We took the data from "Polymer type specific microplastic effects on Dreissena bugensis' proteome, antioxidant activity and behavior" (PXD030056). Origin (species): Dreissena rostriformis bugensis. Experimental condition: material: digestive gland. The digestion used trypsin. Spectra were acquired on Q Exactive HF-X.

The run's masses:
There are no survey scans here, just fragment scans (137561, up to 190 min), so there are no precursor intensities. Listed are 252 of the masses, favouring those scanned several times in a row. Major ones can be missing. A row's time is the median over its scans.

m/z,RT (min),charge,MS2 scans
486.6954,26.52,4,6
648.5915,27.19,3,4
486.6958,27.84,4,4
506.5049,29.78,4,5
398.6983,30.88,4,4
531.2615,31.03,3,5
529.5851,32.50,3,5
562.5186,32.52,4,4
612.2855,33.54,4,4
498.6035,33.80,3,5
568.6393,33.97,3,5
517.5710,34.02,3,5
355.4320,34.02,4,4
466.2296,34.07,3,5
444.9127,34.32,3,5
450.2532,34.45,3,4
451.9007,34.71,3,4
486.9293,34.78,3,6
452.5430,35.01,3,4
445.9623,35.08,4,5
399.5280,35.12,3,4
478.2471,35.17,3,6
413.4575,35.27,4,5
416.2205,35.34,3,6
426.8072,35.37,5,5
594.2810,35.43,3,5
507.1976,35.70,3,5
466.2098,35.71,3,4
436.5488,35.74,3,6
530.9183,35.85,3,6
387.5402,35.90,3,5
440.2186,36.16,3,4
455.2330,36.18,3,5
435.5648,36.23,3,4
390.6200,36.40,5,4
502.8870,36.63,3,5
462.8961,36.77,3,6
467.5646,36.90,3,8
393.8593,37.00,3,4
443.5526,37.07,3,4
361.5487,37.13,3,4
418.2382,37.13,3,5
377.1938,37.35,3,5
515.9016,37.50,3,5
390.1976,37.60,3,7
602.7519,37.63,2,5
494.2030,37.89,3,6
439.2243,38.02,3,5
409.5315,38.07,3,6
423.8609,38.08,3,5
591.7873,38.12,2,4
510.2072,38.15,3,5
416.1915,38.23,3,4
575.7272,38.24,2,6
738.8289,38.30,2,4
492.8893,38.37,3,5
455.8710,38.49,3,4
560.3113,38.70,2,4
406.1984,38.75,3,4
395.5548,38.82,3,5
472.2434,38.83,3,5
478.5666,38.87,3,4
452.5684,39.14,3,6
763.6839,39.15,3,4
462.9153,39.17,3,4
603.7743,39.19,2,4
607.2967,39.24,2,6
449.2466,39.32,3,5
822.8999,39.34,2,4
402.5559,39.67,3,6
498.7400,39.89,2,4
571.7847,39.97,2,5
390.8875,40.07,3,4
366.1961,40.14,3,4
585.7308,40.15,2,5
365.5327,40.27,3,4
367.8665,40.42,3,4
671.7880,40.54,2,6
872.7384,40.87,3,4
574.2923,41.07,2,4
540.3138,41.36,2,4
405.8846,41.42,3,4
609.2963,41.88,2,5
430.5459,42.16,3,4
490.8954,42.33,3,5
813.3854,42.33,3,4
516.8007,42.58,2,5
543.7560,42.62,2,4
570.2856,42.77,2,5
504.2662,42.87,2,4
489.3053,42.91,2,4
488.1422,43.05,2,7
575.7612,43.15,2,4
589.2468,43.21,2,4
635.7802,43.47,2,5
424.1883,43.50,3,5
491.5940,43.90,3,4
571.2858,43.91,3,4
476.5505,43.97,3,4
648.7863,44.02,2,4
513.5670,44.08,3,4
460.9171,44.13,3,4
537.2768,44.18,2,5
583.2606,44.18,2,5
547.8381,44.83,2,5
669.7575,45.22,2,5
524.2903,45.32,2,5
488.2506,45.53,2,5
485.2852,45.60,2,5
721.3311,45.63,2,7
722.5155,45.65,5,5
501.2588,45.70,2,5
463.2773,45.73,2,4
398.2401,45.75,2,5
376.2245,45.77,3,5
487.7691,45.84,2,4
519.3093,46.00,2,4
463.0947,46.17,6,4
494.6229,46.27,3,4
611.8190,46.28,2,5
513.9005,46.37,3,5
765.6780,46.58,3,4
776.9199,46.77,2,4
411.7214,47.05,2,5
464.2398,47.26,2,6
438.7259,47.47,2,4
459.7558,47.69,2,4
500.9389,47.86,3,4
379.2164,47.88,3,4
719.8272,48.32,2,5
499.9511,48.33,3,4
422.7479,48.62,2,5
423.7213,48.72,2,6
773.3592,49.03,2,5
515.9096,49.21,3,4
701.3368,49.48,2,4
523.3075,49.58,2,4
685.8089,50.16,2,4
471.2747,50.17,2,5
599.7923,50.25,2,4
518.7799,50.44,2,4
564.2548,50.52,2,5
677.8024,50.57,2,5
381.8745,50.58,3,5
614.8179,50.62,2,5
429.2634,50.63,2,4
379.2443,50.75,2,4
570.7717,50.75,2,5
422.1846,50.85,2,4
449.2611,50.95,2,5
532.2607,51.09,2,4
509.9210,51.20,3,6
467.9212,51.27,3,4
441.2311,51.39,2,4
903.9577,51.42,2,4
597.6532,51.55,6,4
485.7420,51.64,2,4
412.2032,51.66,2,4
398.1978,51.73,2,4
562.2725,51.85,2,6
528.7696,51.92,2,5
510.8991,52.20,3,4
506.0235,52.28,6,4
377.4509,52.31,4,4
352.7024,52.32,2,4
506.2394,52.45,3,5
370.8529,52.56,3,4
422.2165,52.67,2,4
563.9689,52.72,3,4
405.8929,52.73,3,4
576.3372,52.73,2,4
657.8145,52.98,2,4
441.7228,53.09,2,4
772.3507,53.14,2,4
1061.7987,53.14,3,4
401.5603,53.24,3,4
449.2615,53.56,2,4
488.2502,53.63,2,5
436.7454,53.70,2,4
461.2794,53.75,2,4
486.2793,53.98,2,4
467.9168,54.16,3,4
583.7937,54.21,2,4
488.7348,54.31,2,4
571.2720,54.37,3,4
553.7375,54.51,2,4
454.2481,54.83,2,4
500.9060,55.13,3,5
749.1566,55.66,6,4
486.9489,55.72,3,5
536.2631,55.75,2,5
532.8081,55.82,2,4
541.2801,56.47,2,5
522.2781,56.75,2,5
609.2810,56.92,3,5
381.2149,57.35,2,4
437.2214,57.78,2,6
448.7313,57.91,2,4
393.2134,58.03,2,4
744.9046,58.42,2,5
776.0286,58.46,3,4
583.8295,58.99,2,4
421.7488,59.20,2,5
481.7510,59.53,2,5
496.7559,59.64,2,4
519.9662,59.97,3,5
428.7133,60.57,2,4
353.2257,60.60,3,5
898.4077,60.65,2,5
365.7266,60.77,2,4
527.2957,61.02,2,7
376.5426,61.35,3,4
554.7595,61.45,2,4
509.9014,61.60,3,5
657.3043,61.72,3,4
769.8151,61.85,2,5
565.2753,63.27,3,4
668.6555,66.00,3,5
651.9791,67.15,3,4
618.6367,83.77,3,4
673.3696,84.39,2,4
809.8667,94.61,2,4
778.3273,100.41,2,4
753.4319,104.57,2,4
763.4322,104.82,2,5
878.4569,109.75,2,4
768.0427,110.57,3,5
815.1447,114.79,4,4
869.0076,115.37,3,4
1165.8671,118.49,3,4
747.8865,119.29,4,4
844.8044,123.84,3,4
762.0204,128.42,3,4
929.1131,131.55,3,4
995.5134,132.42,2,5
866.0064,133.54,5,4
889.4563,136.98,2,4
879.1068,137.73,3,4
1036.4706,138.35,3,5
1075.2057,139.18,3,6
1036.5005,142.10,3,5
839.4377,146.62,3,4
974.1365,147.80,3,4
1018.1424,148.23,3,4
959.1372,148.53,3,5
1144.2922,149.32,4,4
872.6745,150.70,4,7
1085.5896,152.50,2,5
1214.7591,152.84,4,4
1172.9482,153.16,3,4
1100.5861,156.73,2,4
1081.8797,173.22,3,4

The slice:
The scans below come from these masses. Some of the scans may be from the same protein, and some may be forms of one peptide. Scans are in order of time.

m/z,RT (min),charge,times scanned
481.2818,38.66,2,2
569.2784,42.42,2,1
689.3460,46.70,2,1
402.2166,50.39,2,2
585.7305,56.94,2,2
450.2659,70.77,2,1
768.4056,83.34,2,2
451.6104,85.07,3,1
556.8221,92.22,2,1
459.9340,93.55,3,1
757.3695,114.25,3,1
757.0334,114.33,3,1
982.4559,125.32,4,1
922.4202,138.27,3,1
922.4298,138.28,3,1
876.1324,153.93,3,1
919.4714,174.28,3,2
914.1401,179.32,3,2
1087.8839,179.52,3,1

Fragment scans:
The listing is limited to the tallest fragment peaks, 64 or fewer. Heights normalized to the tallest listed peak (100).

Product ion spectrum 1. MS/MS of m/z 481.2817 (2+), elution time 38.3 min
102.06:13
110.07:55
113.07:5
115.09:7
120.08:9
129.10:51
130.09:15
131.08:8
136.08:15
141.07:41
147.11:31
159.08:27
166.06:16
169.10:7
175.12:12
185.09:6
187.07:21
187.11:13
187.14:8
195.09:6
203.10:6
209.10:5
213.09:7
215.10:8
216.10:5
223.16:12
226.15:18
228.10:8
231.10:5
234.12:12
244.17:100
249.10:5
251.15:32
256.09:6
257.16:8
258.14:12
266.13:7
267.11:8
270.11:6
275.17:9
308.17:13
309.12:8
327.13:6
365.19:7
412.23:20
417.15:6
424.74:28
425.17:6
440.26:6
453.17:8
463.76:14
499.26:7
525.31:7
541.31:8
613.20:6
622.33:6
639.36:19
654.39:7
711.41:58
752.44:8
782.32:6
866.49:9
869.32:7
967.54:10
Interpreted peaks: 440.26 = y4, 541.31 = y5 +T, 654.39 = y6 +I, 711.41 = y7 +G, 424.74 = y8++ +H, 251.15 = b2 +LH, 308.17 = b3 +G, 223.16 = a2, 110.07 = imm(H)
Suggested sequence: LHGITPARP
Confidence: 99%

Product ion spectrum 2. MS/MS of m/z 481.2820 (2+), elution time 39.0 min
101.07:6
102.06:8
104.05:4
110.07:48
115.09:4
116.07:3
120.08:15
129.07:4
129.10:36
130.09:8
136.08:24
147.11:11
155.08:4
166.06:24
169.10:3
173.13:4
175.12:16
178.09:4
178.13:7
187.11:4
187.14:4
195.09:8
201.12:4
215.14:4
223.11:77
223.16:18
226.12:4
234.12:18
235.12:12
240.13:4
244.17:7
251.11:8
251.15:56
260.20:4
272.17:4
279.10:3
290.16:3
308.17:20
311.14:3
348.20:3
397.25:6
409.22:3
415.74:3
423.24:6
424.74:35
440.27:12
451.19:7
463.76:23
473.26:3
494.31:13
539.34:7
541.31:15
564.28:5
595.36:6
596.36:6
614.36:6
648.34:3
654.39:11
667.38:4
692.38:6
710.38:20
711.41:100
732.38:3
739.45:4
Same precursor as scan 1. Shared peaks include that scan's b2, b3, y4, y5, y6, y7 and y8++.
Interpreted peaks: 116.07 = y1 +P, 272.17 = y2 +R, 440.27 = y4 +PA, 541.31 = y5 +T, 654.39 = y6 +I, 711.41 = y7 +G, 424.74 = y8++ +H, 251.15 = b2 +LH, 308.17 = b3 +G, 415.74 = y8-H2O++, 290.16 = b3-H2O, 223.16 = a2, 169.10 = int. PA, 187.14 = int. IT-CO, 195.09 = int. HG, 215.14 = int. IT, 409.22 = int. HGIT, 110.07 = imm(H)
Suggested sequence: LHGITPARP
Confidence: 99%

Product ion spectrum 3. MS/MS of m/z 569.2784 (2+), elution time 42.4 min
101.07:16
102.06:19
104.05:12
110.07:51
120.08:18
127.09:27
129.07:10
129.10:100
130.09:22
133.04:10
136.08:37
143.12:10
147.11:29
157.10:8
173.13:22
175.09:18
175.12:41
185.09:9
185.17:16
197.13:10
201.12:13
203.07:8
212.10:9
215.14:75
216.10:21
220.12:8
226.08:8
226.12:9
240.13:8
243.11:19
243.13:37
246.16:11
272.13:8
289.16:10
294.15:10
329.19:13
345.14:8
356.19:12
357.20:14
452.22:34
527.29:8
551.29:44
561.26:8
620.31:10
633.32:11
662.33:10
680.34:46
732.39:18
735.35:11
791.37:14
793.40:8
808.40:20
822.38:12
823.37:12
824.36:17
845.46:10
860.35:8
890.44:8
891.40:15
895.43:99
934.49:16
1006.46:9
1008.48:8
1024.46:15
Interpreted peaks: 175.12 = y1 +R, 289.16 = y2 +N, 452.22 = y3 +Y, 551.29 = y4 +V, 680.34 = y5 +E, 808.40 = y6 +Q, 895.43 = y7 +S, 1024.46 = y8 +E, 243.13 = b2 +LE, 272.13 = y2-NH3, 662.33 = y5-H2O, 791.37 = y6-NH3, 1006.46 = y8-H2O, 215.14 = a2, 345.14 = int. ESQ, 101.07 = imm(Q), 102.06 = imm(E), 136.08 = imm(Y)
Suggested sequence: LESQEVYNR
Confidence: 99%

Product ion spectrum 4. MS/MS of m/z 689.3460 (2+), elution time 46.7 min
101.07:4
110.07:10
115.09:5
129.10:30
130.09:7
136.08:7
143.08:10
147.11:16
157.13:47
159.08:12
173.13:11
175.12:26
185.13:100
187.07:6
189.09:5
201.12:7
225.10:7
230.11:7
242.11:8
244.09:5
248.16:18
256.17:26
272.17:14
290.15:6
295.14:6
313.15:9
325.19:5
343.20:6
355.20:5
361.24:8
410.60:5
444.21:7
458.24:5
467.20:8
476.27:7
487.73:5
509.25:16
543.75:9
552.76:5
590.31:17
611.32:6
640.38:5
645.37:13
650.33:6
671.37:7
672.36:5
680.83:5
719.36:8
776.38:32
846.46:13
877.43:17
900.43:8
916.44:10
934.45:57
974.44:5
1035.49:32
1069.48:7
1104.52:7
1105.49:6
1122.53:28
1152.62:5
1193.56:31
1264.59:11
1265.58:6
Interpreted peaks: 147.11 = y1 +K, 248.16 = y2 +T, 361.24 = y3 +L, 476.27 = y4 +D, 590.31 = y5 +N, 719.36 = y6 +E, 776.38 = y7 +G, 877.43 = y8 +T, 934.45 = y9 +G, 1035.49 = y10 +T, 1122.53 = y11 +S, 1193.56 = y12 +A, 1264.59 = y13 +A, 185.13 = b2 +IA, 256.17 = b3 +A, 343.20 = b4 +S, 129.10 = y1-H2O, 130.09 = y1-NH3, 916.44 = y9-H2O, 509.25 = y10-H2O++, 1104.52 = y11-H2O, 1105.49 = y11-NH3, 552.76 = y11-H2O++, 325.19 = b4-H2O, 157.13 = a2, 680.83 = p-NH3++, 115.09 = int. AA-CO, 143.08 = int. AA, 159.08 = int. AS, 187.07 = int. GE, 189.09 = int. ST, 230.11 = int. AAS, 244.09 = int. EN, 444.21 = int. NDLT
Suggested sequence: IAASTGTGENDLTK
Confidence: 99%

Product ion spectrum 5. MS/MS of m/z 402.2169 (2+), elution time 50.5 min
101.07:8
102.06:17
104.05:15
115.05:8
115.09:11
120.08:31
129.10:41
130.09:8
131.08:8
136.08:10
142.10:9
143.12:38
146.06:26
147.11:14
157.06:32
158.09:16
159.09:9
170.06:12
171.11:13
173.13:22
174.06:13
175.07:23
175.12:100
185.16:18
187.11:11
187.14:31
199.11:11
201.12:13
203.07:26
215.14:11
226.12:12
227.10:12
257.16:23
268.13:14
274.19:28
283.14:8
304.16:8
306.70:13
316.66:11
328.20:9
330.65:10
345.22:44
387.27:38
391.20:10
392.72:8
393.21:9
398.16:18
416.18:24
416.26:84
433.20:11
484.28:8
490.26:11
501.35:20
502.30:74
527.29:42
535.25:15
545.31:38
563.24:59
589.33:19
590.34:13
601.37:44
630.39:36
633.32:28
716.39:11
Interpreted peaks: 175.12 = y1 +R, 274.19 = y2 +V, 387.27 = y3 +L, 502.30 = y4 +D, 601.37 = y5 +V, 716.39 = y6 +D, 203.07 = b2 +SD, 158.09 = y1-NH3, 257.16 = y2-NH3, 484.28 = y4-H2O, 175.07 = a2, 393.21 = p-H2O++
Suggested sequence: SDVDLVR
Confidence: 95%
Probable co-eluting peptide: GDKDFPEAAVR/3 at m/z 402.20, with 345.22 = y3, 416.18 = b4, 416.26 = y4, 545.31 = y5, 563.24 = b5

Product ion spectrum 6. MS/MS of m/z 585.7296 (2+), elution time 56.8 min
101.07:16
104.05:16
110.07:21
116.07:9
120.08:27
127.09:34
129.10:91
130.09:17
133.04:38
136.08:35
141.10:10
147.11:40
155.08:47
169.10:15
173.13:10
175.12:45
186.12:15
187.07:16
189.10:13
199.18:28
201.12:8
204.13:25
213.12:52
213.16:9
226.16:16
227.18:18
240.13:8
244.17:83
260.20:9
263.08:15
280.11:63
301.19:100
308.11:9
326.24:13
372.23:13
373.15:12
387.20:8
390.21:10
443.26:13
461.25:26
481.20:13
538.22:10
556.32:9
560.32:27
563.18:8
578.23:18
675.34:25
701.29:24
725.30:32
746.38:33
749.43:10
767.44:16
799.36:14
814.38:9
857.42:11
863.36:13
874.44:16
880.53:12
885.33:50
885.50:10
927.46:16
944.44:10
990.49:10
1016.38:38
Interpreted peaks: 175.12 = y1 +R, 725.30 = y5, 885.33 = y6 +C[+57.0215], 1016.38 = y7 +M, 155.08 = b2 +GP, 127.09 = a2, 104.05 = imm(M), 133.04 = imm(C(cam))
Suggested sequence: GPMC[+57.0215]M[+15.9949]DC[+57.0215]KR
Confidence: 65%
Runners-up: something unlisted (prob. 35%)

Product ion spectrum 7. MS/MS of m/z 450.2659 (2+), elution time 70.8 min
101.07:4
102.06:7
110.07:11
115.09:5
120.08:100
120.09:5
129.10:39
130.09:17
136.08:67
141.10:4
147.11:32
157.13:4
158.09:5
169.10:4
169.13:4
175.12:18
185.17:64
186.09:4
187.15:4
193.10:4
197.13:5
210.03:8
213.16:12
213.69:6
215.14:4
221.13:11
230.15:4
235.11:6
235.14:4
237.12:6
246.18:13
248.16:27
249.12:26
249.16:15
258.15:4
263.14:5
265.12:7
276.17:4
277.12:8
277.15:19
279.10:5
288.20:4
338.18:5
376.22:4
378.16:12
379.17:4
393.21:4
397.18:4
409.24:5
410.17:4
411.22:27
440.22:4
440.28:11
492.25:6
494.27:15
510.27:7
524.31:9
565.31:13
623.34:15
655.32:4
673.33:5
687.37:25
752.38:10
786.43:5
Interpreted peaks: 147.11 = y1 +K, 248.16 = y2 +T, 411.22 = y3 +Y, 524.31 = y4 +L, 687.37 = y5 +Y, 786.43 = y6 +V, 213.16 = b2 +LV, 376.22 = b3 +Y, 129.10 = y1-H2O, 130.09 = y1-NH3, 230.15 = y2-H2O, 393.21 = y3-H2O, 185.17 = a2, 440.22 = int. YLY, 136.08 = imm(Y)
Suggested sequence: LVYLYTK
Confidence: 99%

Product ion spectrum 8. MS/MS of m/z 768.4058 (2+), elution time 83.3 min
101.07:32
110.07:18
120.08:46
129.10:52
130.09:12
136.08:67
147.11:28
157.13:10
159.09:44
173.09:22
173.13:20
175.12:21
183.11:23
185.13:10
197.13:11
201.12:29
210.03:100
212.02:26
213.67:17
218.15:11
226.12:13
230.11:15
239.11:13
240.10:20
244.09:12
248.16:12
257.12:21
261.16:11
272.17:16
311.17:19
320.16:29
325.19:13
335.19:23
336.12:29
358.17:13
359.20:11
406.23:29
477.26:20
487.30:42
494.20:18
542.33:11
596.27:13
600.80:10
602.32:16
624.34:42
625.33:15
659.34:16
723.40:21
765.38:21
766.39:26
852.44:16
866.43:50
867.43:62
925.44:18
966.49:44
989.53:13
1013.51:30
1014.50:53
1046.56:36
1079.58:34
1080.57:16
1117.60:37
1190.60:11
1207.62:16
Interpreted peaks: 147.11 = y1 +K, 248.16 = y2 +T, 335.19 = y3 +S, 406.23 = y4 +A, 477.26 = y5 +A, 624.34 = y6 +F, 723.40 = y7 +V, 852.44 = y8 +E, 966.49 = y9 +N, 1079.58 = y10 +L, 1207.62 = y11 +Q, 201.12 = b2 +VT, 129.10 = y1-H2O, 130.09 = y1-NH3, 1190.60 = y11-NH3, 659.34 = y12-H2O++, 183.11 = b2-H2O, 311.17 = b3-H2O, 173.13 = a2, 230.11 = int. AAS, 358.17 = int. TQQ, 101.07 = imm(Q), 120.08 = imm(F)
Suggested sequence: VTQQLNEVFAASTK
Confidence: 99%
Probable co-eluting peptide: YGDWFTYDKSPR/2 at m/z 767.85, with 175.12 = y1, 272.17 = y2, 336.12 = b3, 359.20 = y3, 487.30 = y4, 602.32 = y5, 765.38 = y6, 866.43 = y7, 1013.51 = y8

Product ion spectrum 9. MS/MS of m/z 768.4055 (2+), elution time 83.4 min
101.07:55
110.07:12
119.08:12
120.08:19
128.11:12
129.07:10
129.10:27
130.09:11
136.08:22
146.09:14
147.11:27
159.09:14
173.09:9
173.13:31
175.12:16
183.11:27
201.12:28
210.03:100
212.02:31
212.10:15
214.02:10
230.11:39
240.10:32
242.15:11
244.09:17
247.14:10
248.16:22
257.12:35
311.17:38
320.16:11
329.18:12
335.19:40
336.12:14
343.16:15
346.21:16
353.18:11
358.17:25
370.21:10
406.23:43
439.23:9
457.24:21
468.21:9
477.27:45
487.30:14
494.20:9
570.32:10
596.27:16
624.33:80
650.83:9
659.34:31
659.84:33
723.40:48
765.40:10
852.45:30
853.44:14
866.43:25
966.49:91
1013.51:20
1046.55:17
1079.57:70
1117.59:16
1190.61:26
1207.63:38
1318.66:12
Same precursor as scan 8 and at about the same time. Shared peaks include that scan's y4, y5, y6, y7, y8, y9, y10 and y11.
Interpreted peaks: 147.11 = y1 +K, 248.16 = y2 +T, 335.19 = y3 +S, 406.23 = y4 +A, 477.27 = y5 +A, 624.33 = y6 +F, 723.40 = y7 +V, 852.45 = y8 +E, 966.49 = y9 +N, 1079.57 = y10 +L, 1207.63 = y11 +Q, 201.12 = b2 +VT, 329.18 = b3 +Q, 457.24 = b4 +Q, 570.32 = b5 +L, 129.10 = y1-H2O, 130.09 = y1-NH3, 1190.61 = y11-NH3, 1318.66 = y12-NH3, 659.34 = y12-H2O++, 183.11 = b2-H2O, 311.17 = b3-H2O, 439.23 = b4-H2O, 173.13 = a2, 212.10 = int. TQ-H2O, 230.11 = int. TQ, 242.15 = int. QL, 244.09 = int. NE, 247.14 = int. VF, 257.12 = int. QQ, 343.16 = int. NEV, 358.17 = int. TQQ, 370.21 = int. QQL, 101.07 = imm(Q), 120.08 = imm(F), 659.84 = y12-H2O++ isotope
Suggested sequence: VTQQLNEVFAASTK
Confidence: 99%
Probable co-eluting peptide: YGDWFTYDKSPR/2 at m/z 767.85, with 175.12 = y1, 336.12 = b3, 487.30 = y4, 866.43 = y7, 1013.51 = y8

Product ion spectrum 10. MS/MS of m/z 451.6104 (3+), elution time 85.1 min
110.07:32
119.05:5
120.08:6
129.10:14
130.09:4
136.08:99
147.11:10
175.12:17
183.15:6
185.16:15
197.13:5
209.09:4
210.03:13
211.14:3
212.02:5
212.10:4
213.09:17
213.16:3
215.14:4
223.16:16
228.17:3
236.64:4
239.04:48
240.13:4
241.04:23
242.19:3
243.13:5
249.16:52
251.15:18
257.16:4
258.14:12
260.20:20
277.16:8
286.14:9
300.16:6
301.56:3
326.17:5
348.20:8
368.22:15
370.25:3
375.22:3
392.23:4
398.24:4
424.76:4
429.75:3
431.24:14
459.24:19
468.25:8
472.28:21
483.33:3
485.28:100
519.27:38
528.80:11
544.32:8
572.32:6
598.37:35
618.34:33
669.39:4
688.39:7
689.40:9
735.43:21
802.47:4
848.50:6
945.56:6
Interpreted peaks: 147.11 = y1 +K, 260.20 = y2 +I, 375.22 = y3 +D, 472.28 = y4 +P, 236.64 = y4++, 242.19 = b2 +LK, 370.25 = b3 +Q, 483.33 = b4 +I, 129.10 = y1-H2O, 130.09 = y1-NH3
Suggested sequence: LKQILDAVPDIK
Confidence: 90%

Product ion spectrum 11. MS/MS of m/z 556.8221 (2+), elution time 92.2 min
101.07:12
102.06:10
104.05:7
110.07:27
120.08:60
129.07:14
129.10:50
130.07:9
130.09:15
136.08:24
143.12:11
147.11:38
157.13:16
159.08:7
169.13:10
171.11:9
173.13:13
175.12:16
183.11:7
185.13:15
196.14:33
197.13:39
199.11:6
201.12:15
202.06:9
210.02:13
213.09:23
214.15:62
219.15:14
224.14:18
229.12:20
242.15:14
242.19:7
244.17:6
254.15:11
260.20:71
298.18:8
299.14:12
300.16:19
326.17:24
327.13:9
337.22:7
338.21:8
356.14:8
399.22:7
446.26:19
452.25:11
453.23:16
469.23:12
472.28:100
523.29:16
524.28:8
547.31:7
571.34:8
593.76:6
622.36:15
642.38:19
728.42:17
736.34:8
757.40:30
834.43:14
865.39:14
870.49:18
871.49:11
Interpreted peaks: 147.11 = y1 +K, 260.20 = y2 +I, 472.28 = y4 +PD, 571.34 = y5 +V, 642.38 = y6 +A, 757.40 = y7 +D, 870.49 = y8 +L, 242.15 = b2 +QI, 129.10 = y1-H2O, 130.09 = y1-NH3, 242.19 = y2-H2O, 224.14 = b2-H2O, 337.22 = b3-H2O, 338.21 = b3-NH3, 452.25 = b4-H2O, 453.23 = b4-NH3, 523.29 = b5-H2O, 622.36 = b6-H2O, 101.07 = a1, 214.15 = a2, 547.31 = p-H2O++, 143.12 = int. AV-CO, 169.13 = int. VP-CO, 171.11 = int. AV, 197.13 = int. VP, 201.12 = int. LD-CO, 213.09 = int. PD, 229.12 = int. LD, 300.16 = int. LDA, 326.17 = int. PDI, 399.22 = int. LDAV
Suggested sequence: QILDAVPDIK isolated at M+1
Confidence: 99%

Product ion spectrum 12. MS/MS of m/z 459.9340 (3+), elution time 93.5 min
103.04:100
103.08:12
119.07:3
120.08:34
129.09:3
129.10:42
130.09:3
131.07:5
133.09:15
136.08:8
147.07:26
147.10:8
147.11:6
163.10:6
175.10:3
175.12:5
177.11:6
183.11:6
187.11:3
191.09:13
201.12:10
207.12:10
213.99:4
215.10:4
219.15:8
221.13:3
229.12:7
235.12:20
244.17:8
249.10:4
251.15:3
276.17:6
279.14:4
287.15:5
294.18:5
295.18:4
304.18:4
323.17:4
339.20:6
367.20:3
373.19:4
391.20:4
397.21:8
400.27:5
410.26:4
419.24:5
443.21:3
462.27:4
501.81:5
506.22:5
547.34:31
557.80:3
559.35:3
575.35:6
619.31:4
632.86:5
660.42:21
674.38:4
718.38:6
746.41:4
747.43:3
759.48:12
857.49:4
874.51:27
Interpreted peaks: 147.11 = y1 +K, 244.17 = y2 +P, 400.27 = y3 +R, 547.34 = y4 +F, 660.42 = y5 +L, 759.48 = y6 +V, 874.51 = y7 +D, 501.81 = y8++ +K, 575.35 = y9++ +F, 632.86 = y10++ +D, 229.12 = b2 +LD, 619.31 = b5 +FKD, 718.38 = b6 +V, 129.10 = y1-H2O, 130.09 = y1-NH3, 857.49 = y7-NH3, 201.12 = a2, 391.20 = int. DFK, 506.22 = int. DFKD, 120.08 = imm(F)
Suggested sequence: LDFKDVLFRPK
Confidence: 99%

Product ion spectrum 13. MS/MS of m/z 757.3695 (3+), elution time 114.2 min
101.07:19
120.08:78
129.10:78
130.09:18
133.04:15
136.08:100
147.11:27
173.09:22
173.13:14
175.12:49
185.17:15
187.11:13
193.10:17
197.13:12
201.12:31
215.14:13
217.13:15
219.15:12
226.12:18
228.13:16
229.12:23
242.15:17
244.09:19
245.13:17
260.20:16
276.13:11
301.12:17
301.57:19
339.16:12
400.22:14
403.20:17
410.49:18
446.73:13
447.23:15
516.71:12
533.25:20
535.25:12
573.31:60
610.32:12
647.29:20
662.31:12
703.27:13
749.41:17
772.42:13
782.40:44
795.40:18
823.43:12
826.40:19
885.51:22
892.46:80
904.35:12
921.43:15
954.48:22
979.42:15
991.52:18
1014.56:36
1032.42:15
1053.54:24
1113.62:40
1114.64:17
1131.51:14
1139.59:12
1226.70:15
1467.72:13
Interpreted peaks: 147.11 = y1 +K, 535.25 = y4 +C[+57.0215]EV, 795.40 = y6 +FL, 892.46 = y7 +P, 446.73 = y7++, 991.52 = y8 +V, 1032.42 = b10, 516.71 = b10++, 1131.51 = b11 +V, 129.10 = y1-H2O, 130.09 = y1-NH3, 610.32 = y10-H2O++, 226.12 = b3-NH3, 647.29 = int. PFLC[+57.0215]E, 101.07 = imm(Q), 120.08 = imm(F), 133.04 = imm(C(cam)), 447.23 = y7++ isotope
Suggested sequence: GKGSDEESNQVFVPFLC[+57.0215]EVK isolated at M+1
Confidence: 90%

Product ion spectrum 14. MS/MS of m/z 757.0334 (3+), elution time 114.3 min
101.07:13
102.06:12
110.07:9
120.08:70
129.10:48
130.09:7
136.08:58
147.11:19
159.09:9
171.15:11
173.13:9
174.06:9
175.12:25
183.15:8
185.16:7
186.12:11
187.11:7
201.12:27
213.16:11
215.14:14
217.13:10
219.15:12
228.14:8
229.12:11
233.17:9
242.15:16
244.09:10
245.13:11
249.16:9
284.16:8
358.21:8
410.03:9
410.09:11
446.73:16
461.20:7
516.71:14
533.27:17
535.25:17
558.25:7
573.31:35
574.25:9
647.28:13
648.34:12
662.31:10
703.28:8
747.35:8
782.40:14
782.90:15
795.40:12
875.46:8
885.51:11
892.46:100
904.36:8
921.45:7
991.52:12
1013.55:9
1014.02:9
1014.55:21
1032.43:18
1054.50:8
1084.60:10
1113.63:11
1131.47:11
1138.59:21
Interpreted peaks: 147.11 = y1 +K, 535.25 = y4 +C[+57.0215]EV, 648.34 = y5 +L, 795.40 = y6 +F, 892.46 = y7 +P, 446.73 = y7++, 991.52 = y8 +V, 1138.59 = y9 +F, 186.12 = b2 +GK, 574.25 = b6, 703.28 = b7 +E, 904.36 = b9 +SN, 1032.43 = b10 +Q, 516.71 = b10++, 1131.47 = b11 +V, 129.10 = y1-H2O, 130.09 = y1-NH3, 358.21 = int. PFL, 647.28 = int. PFLC[+57.0215]E, 101.07 = imm(Q), 102.06 = imm(E), 120.08 = imm(F)
Suggested sequence: GKGSDEESNQVFVPFLC[+57.0215]EVK
Confidence: 99%

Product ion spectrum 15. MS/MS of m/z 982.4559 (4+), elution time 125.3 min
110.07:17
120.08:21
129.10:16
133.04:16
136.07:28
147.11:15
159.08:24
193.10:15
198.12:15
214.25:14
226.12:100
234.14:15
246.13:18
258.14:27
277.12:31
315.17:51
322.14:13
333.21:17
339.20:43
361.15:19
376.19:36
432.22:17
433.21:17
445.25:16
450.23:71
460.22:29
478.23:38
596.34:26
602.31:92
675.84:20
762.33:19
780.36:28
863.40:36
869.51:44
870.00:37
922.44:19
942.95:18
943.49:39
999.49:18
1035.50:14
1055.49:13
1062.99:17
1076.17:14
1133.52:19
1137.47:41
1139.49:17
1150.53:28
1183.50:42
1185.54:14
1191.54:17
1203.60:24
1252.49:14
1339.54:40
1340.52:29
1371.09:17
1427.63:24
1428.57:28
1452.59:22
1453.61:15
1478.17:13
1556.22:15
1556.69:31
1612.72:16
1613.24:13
Interpreted peaks: nothing assigned
Suggested sequence: unidentified

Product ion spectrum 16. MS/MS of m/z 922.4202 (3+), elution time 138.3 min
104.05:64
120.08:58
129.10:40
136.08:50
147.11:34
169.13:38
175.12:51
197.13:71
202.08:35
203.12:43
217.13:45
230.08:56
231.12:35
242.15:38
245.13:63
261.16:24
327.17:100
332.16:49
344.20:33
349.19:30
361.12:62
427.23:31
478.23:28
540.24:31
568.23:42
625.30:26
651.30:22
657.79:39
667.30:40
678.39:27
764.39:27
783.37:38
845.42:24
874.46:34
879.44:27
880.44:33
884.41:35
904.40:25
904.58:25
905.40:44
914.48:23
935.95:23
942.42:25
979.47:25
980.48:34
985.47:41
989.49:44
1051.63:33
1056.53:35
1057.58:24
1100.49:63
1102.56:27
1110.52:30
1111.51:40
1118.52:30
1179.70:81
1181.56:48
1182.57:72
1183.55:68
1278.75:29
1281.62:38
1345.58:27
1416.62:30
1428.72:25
Interpreted peaks: 147.11 = y1 +K, 349.19 = y3 +MA, 478.23 = y4 +E, 625.30 = y5 +F, 783.37 = y7 +GT, 884.41 = y8 +T, 985.47 = y9 +T, 1100.49 = y10 +D, 1345.58 = y12 +NM, 1416.62 = y13 +A, 202.08 = b2 +NS, 129.10 = y1-H2O, 332.16 = y3-NH3, 905.40 = b9-H2O, 361.12 = int. NMD, 104.05 = imm(M), 120.08 = imm(F), 136.08 = imm(Y)
Suggested sequence: NSGQ[+0.9840]TYTGIPVMVANMDTTGTFEMAK
Confidence: 40%
Runners-up: N[+0.9840]SGQTYTGIPVMVANMDTTGTFEMAK (prob. 35%); NSGQTYTGIPVMVANMDTTGTFEMAK isolated at M+1 (prob. 10%)

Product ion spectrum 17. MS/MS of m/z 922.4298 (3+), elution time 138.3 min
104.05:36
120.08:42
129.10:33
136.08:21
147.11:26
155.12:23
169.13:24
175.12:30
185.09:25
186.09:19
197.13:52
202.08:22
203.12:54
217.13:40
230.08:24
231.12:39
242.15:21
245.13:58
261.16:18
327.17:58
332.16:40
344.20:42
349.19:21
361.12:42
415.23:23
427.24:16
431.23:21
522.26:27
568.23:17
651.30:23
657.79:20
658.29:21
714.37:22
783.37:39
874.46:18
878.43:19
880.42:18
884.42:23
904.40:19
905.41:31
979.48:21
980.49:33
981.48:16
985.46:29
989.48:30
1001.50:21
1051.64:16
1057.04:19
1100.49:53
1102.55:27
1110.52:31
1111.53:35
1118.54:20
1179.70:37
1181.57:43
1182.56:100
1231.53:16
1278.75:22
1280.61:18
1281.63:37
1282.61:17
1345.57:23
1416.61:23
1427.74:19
Interpreted peaks: 147.11 = y1 +K, 349.19 = y3 +MA, 783.37 = y7, 884.42 = y8 +T, 985.46 = y9 +T, 1100.49 = y10 +D, 1231.53 = y11 +M, 1345.57 = y12 +N, 1416.61 = y13 +A, 202.08 = b2 +NS, 1118.54 = b11, 129.10 = y1-H2O, 332.16 = y3-NH3, 904.40 = b9-H2O, 361.12 = int. NMD, 427.24 = int. PVMV, 104.05 = imm(M), 120.08 = imm(F), 136.08 = imm(Y), 905.41 = b9-H2O isotope
Suggested sequence: NSGQTYTGIPVMVANMDTTGTFEMAK isolated at M+1
Confidence: 90%

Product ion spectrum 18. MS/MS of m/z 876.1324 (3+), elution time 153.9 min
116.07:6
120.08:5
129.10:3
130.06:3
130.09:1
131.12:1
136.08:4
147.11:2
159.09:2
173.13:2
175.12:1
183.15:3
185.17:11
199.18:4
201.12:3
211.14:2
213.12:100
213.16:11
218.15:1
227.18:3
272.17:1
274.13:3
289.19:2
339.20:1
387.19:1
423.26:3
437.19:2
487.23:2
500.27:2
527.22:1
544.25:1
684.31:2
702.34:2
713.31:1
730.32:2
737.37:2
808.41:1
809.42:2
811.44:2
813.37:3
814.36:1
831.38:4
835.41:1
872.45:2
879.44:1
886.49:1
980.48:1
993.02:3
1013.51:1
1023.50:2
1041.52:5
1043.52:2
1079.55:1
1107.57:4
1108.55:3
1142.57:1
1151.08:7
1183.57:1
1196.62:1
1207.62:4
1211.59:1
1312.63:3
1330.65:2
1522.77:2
Interpreted peaks: 147.11 = y1 +K, 218.15 = y2 +A, 289.19 = y3 +A, 811.44 = y14++, 993.02 = y17++ +SYI, 1107.57 = y20++ +GGD, 1151.08 = y21++ +S, 1207.62 = y22++ +I, 213.16 = b2 +LV, 129.10 = y1-H2O, 130.09 = y1-NH3, 201.12 = y2-NH3, 1041.52 = y18-H2O++, 1142.57 = y21-NH3++, 1196.62 = b22-NH3++, 185.17 = a2, 120.08 = imm(F), 136.08 = imm(Y)
Suggested sequence: LVISGGDSYINSVLRPYVEQFAAK
Confidence: 90%

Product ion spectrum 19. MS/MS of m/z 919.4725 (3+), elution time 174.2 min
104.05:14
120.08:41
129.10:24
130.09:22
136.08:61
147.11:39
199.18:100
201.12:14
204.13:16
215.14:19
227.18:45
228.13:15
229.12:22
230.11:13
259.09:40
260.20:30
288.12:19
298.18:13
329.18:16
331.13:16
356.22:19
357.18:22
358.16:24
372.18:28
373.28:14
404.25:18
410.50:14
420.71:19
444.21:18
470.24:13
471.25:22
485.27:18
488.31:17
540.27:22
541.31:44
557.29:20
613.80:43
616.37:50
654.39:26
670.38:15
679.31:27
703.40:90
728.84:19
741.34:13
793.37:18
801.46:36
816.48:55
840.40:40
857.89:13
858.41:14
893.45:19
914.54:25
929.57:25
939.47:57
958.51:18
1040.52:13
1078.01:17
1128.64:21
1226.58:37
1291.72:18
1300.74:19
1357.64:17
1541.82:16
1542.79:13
Interpreted peaks: 147.11 = y1 +K, 260.20 = y2 +I, 373.28 = y3 +I, 488.31 = y4 +D, 616.37 = y6 +GA, 703.40 = y7 +S, 816.48 = y8 +L, 929.57 = y9 +L, 1300.74 = y12 +EEL, 741.34 = b7, 840.40 = b8 +V, 420.71 = b8++, 939.47 = b9 +V, 470.24 = b9++, 1040.52 = b10 +T, 1226.58 = b12 +GE, 613.80 = b12++, 679.31 = b13++ +M, 728.84 = b14++ +V, 793.37 = b15++ +E, 857.89 = b16++ +E, 129.10 = y1-H2O, 130.09 = y1-NH3, 540.27 = b11-H2O++, 199.18 = int. LL-CO, 201.12 = int. VT, 215.14 = int. TI, 227.18 = int. LL, 229.12 = int. VE, 259.09 = int. EE, 288.12 = int. TGE, 329.18 = int. LSGA, 331.13 = int. SGAD, 356.22 = int. ELL, 357.18 = int. GADI, 358.16 = int. VEE, 372.18 = int. EEL, 471.25 = int. VEEL, 104.05 = imm(M)
Suggested sequence: HTIM[+15.9949]AGNVVTGEMVEELLLSGADIIK
Confidence: 90%

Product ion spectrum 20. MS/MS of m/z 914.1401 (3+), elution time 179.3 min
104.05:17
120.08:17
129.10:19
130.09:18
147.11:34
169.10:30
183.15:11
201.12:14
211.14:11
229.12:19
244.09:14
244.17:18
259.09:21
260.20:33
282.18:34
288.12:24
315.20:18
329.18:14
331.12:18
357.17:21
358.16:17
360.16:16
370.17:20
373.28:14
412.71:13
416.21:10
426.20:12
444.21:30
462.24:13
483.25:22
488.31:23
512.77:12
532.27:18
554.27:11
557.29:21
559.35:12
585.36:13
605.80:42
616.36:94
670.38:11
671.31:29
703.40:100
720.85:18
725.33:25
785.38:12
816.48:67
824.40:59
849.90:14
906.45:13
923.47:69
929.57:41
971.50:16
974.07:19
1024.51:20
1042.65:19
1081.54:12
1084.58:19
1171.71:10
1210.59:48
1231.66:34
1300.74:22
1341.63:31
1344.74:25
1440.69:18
Compared with scan 19, the neutral mass is about 16.00 Da lighter. The peaks in common include scan 19's y2, y3, y4, y6, y7, y8, y9 and y12. Moved by the same mass, divided by the ion's charge: scan 19's b7 to 725.33, b8 to 824.40, b8++ to 412.71, b9 to 923.47, b9++ to 462.24.
Interpreted peaks: 147.11 = y1 +K, 260.20 = y2 +I, 373.28 = y3 +I, 488.31 = y4 +D, 559.35 = y5 +A, 616.36 = y6 +G, 703.40 = y7 +S, 816.48 = y8 +L, 929.57 = y9 +L, 1042.65 = y10 +L, 1300.74 = y12 +EE, 554.27 = b5, 725.33 = b7 +GN, 824.40 = b8 +V, 412.71 = b8++, 923.47 = b9 +V, 462.24 = b9++, 1024.51 = b10 +T, 512.77 = b10++, 1081.54 = b11 +G, 1210.59 = b12 +E, 605.80 = b12++, 1341.63 = b13 +M, 671.31 = b13++, 1440.69 = b14 +V, 720.85 = b14++, 785.38 = b15++ +E, 849.90 = b16++ +E, 129.10 = y1-H2O, 130.09 = y1-NH3, 532.27 = b11-H2O++, 201.12 = int. VT, 229.12 = int. VE, 244.09 = int. GAD, 259.09 = int. EE, 288.12 = int. TGE, 329.18 = int. LSGA, 331.12 = int. SGAD, 357.17 = int. GADI, 358.16 = int. VEE, 360.16 = int. EMV, 104.05 = imm(M)
Suggested sequence: HTIMAGNVVTGEMVEELLLSGADIIK
Confidence: 90%
Probable co-eluting peptide: NSPAIIFIDELDAIAPK/2 at m/z 914.00, with 244.17 = y2, 315.20 = y3, 370.17 = b4, 971.50 = y9, 1231.66 = y11, 1344.74 = y12

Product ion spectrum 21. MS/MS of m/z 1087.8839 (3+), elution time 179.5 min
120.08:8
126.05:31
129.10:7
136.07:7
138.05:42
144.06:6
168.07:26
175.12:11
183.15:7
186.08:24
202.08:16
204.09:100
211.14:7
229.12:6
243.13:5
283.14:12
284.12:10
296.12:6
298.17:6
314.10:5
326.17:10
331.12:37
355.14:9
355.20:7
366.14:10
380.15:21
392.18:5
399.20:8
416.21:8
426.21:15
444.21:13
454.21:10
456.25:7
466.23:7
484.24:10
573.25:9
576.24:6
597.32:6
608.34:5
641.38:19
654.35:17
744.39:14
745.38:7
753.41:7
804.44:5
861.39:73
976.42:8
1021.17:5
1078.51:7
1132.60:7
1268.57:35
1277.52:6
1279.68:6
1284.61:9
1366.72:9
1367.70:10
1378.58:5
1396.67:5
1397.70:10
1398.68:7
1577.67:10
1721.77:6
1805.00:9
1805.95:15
Interpreted peaks: 641.38 = y5, 804.44 = y6 +Y, 1367.70 = y11, 1805.95 = y15, 1279.68 = y23++, 202.08 = b2 +SN, 331.12 = b3 +E, 444.21 = b4 +I, 573.25 = b5 +E, 129.10 = y1-H2O, 314.10 = b3-NH3, 416.21 = a4, 120.08 = imm(F), 136.07 = imm(Y)
Suggested sequence: SNEIEMPISGIADVPLDISFSLQ[+0.9840]YPHFLK
Confidence: 75%
Runners-up: SNEIEMPISGIADVPLDISFSLQYPHFLK isolated at M+1 (prob. 15%)

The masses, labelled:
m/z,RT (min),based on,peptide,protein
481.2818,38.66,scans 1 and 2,LHGITPARP,Large ribosomal subunit protein eL34 (A0A9D4MCL9)
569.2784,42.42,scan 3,LESQEVYNR,Phosphofurin acidic cluster sorting protein 2 (A0A9D4QWE5)
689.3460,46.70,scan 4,IAASTGTGENDLTK,GMP reductase (A0A9D4DZE6)
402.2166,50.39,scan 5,SDVDLVR,GMP reductase (A0A9D4DZE6)
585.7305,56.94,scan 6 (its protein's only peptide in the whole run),GPMC[+57.0215]M[+15.9949]DC[+57.0215]KR (uncertain),"C-type lectin domain-containing protein (A0A9D4J146), if the peptide is right (rests on one peptide)"
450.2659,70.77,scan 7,LVYLYTK,Large ribosomal subunit protein eL34 (A0A9D4MCL9)
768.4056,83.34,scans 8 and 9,VTQQLNEVFAASTK,GMP reductase (A0A9D4DZE6)
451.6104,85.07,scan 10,LKQILDAVPDIK,GMP reductase (A0A9D4DZE6)
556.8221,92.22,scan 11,QILDAVPDIK isolated at M+1,GMP reductase (A0A9D4DZE6)
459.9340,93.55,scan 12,LDFKDVLFRPK,GMP reductase (A0A9D4DZE6)
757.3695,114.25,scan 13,GKGSDEESNQVFVPFLC[+57.0215]EVK isolated at M+1,Phosphofurin acidic cluster sorting protein 2 (A0A9D4QWE5)
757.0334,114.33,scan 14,GKGSDEESNQVFVPFLC[+57.0215]EVK,Phosphofurin acidic cluster sorting protein 2 (A0A9D4QWE5)
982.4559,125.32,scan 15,not assigned,-
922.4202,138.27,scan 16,NSGQ[+0.9840]TYTGIPVMVANMDTTGTFEMAK (uncertain),GMP reductase (A0A9D4DZE6)
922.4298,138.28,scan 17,NSGQTYTGIPVMVANMDTTGTFEMAK isolated at M+1,GMP reductase (A0A9D4DZE6)
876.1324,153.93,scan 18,LVISGGDSYINSVLRPYVEQFAAK,Phosphofurin acidic cluster sorting protein 2 (A0A9D4QWE5)
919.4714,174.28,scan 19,HTIM[+15.9949]AGNVVTGEMVEELLLSGADIIK,GMP reductase (A0A9D4DZE6)
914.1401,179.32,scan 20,HTIMAGNVVTGEMVEELLLSGADIIK,GMP reductase (A0A9D4DZE6)
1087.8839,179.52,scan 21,SNEIEMPISGIADVPLDISFSLQ[+0.9840]YPHFLK (uncertain),Phosphofurin acidic cluster sorting protein 2 (A0A9D4QWE5)

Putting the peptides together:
- Scans 1, 2 and 7: 2 peptides of Large ribosomal subunit protein eL34 (DPMN_035855, A0A9D4MCL9, Dreissena polymorpha). These scans cover residues 30-36 and 52-60 of its 88 residues.
- Scans 3, 13, 14, 18 and 21: 4 peptides of Phosphofurin acidic cluster sorting protein 2 (DPMN_088448, A0A9D4QWE5, Dreissena polymorpha). These scans cover residues 89-117, 530-553, 605-613 and 638-657 of its 879 residues.
- Scans 4, 5, 8, 9, 10, 11, 12, 16, 17, 19 and 20: 8 peptides of GMP reductase (DPMN_171587, A0A9D4DZE6, Dreissena polymorpha). These scans cover residues 10-20, 28-34, 40-65, 99-124, 152-177 and 336-349 of its 351 residues.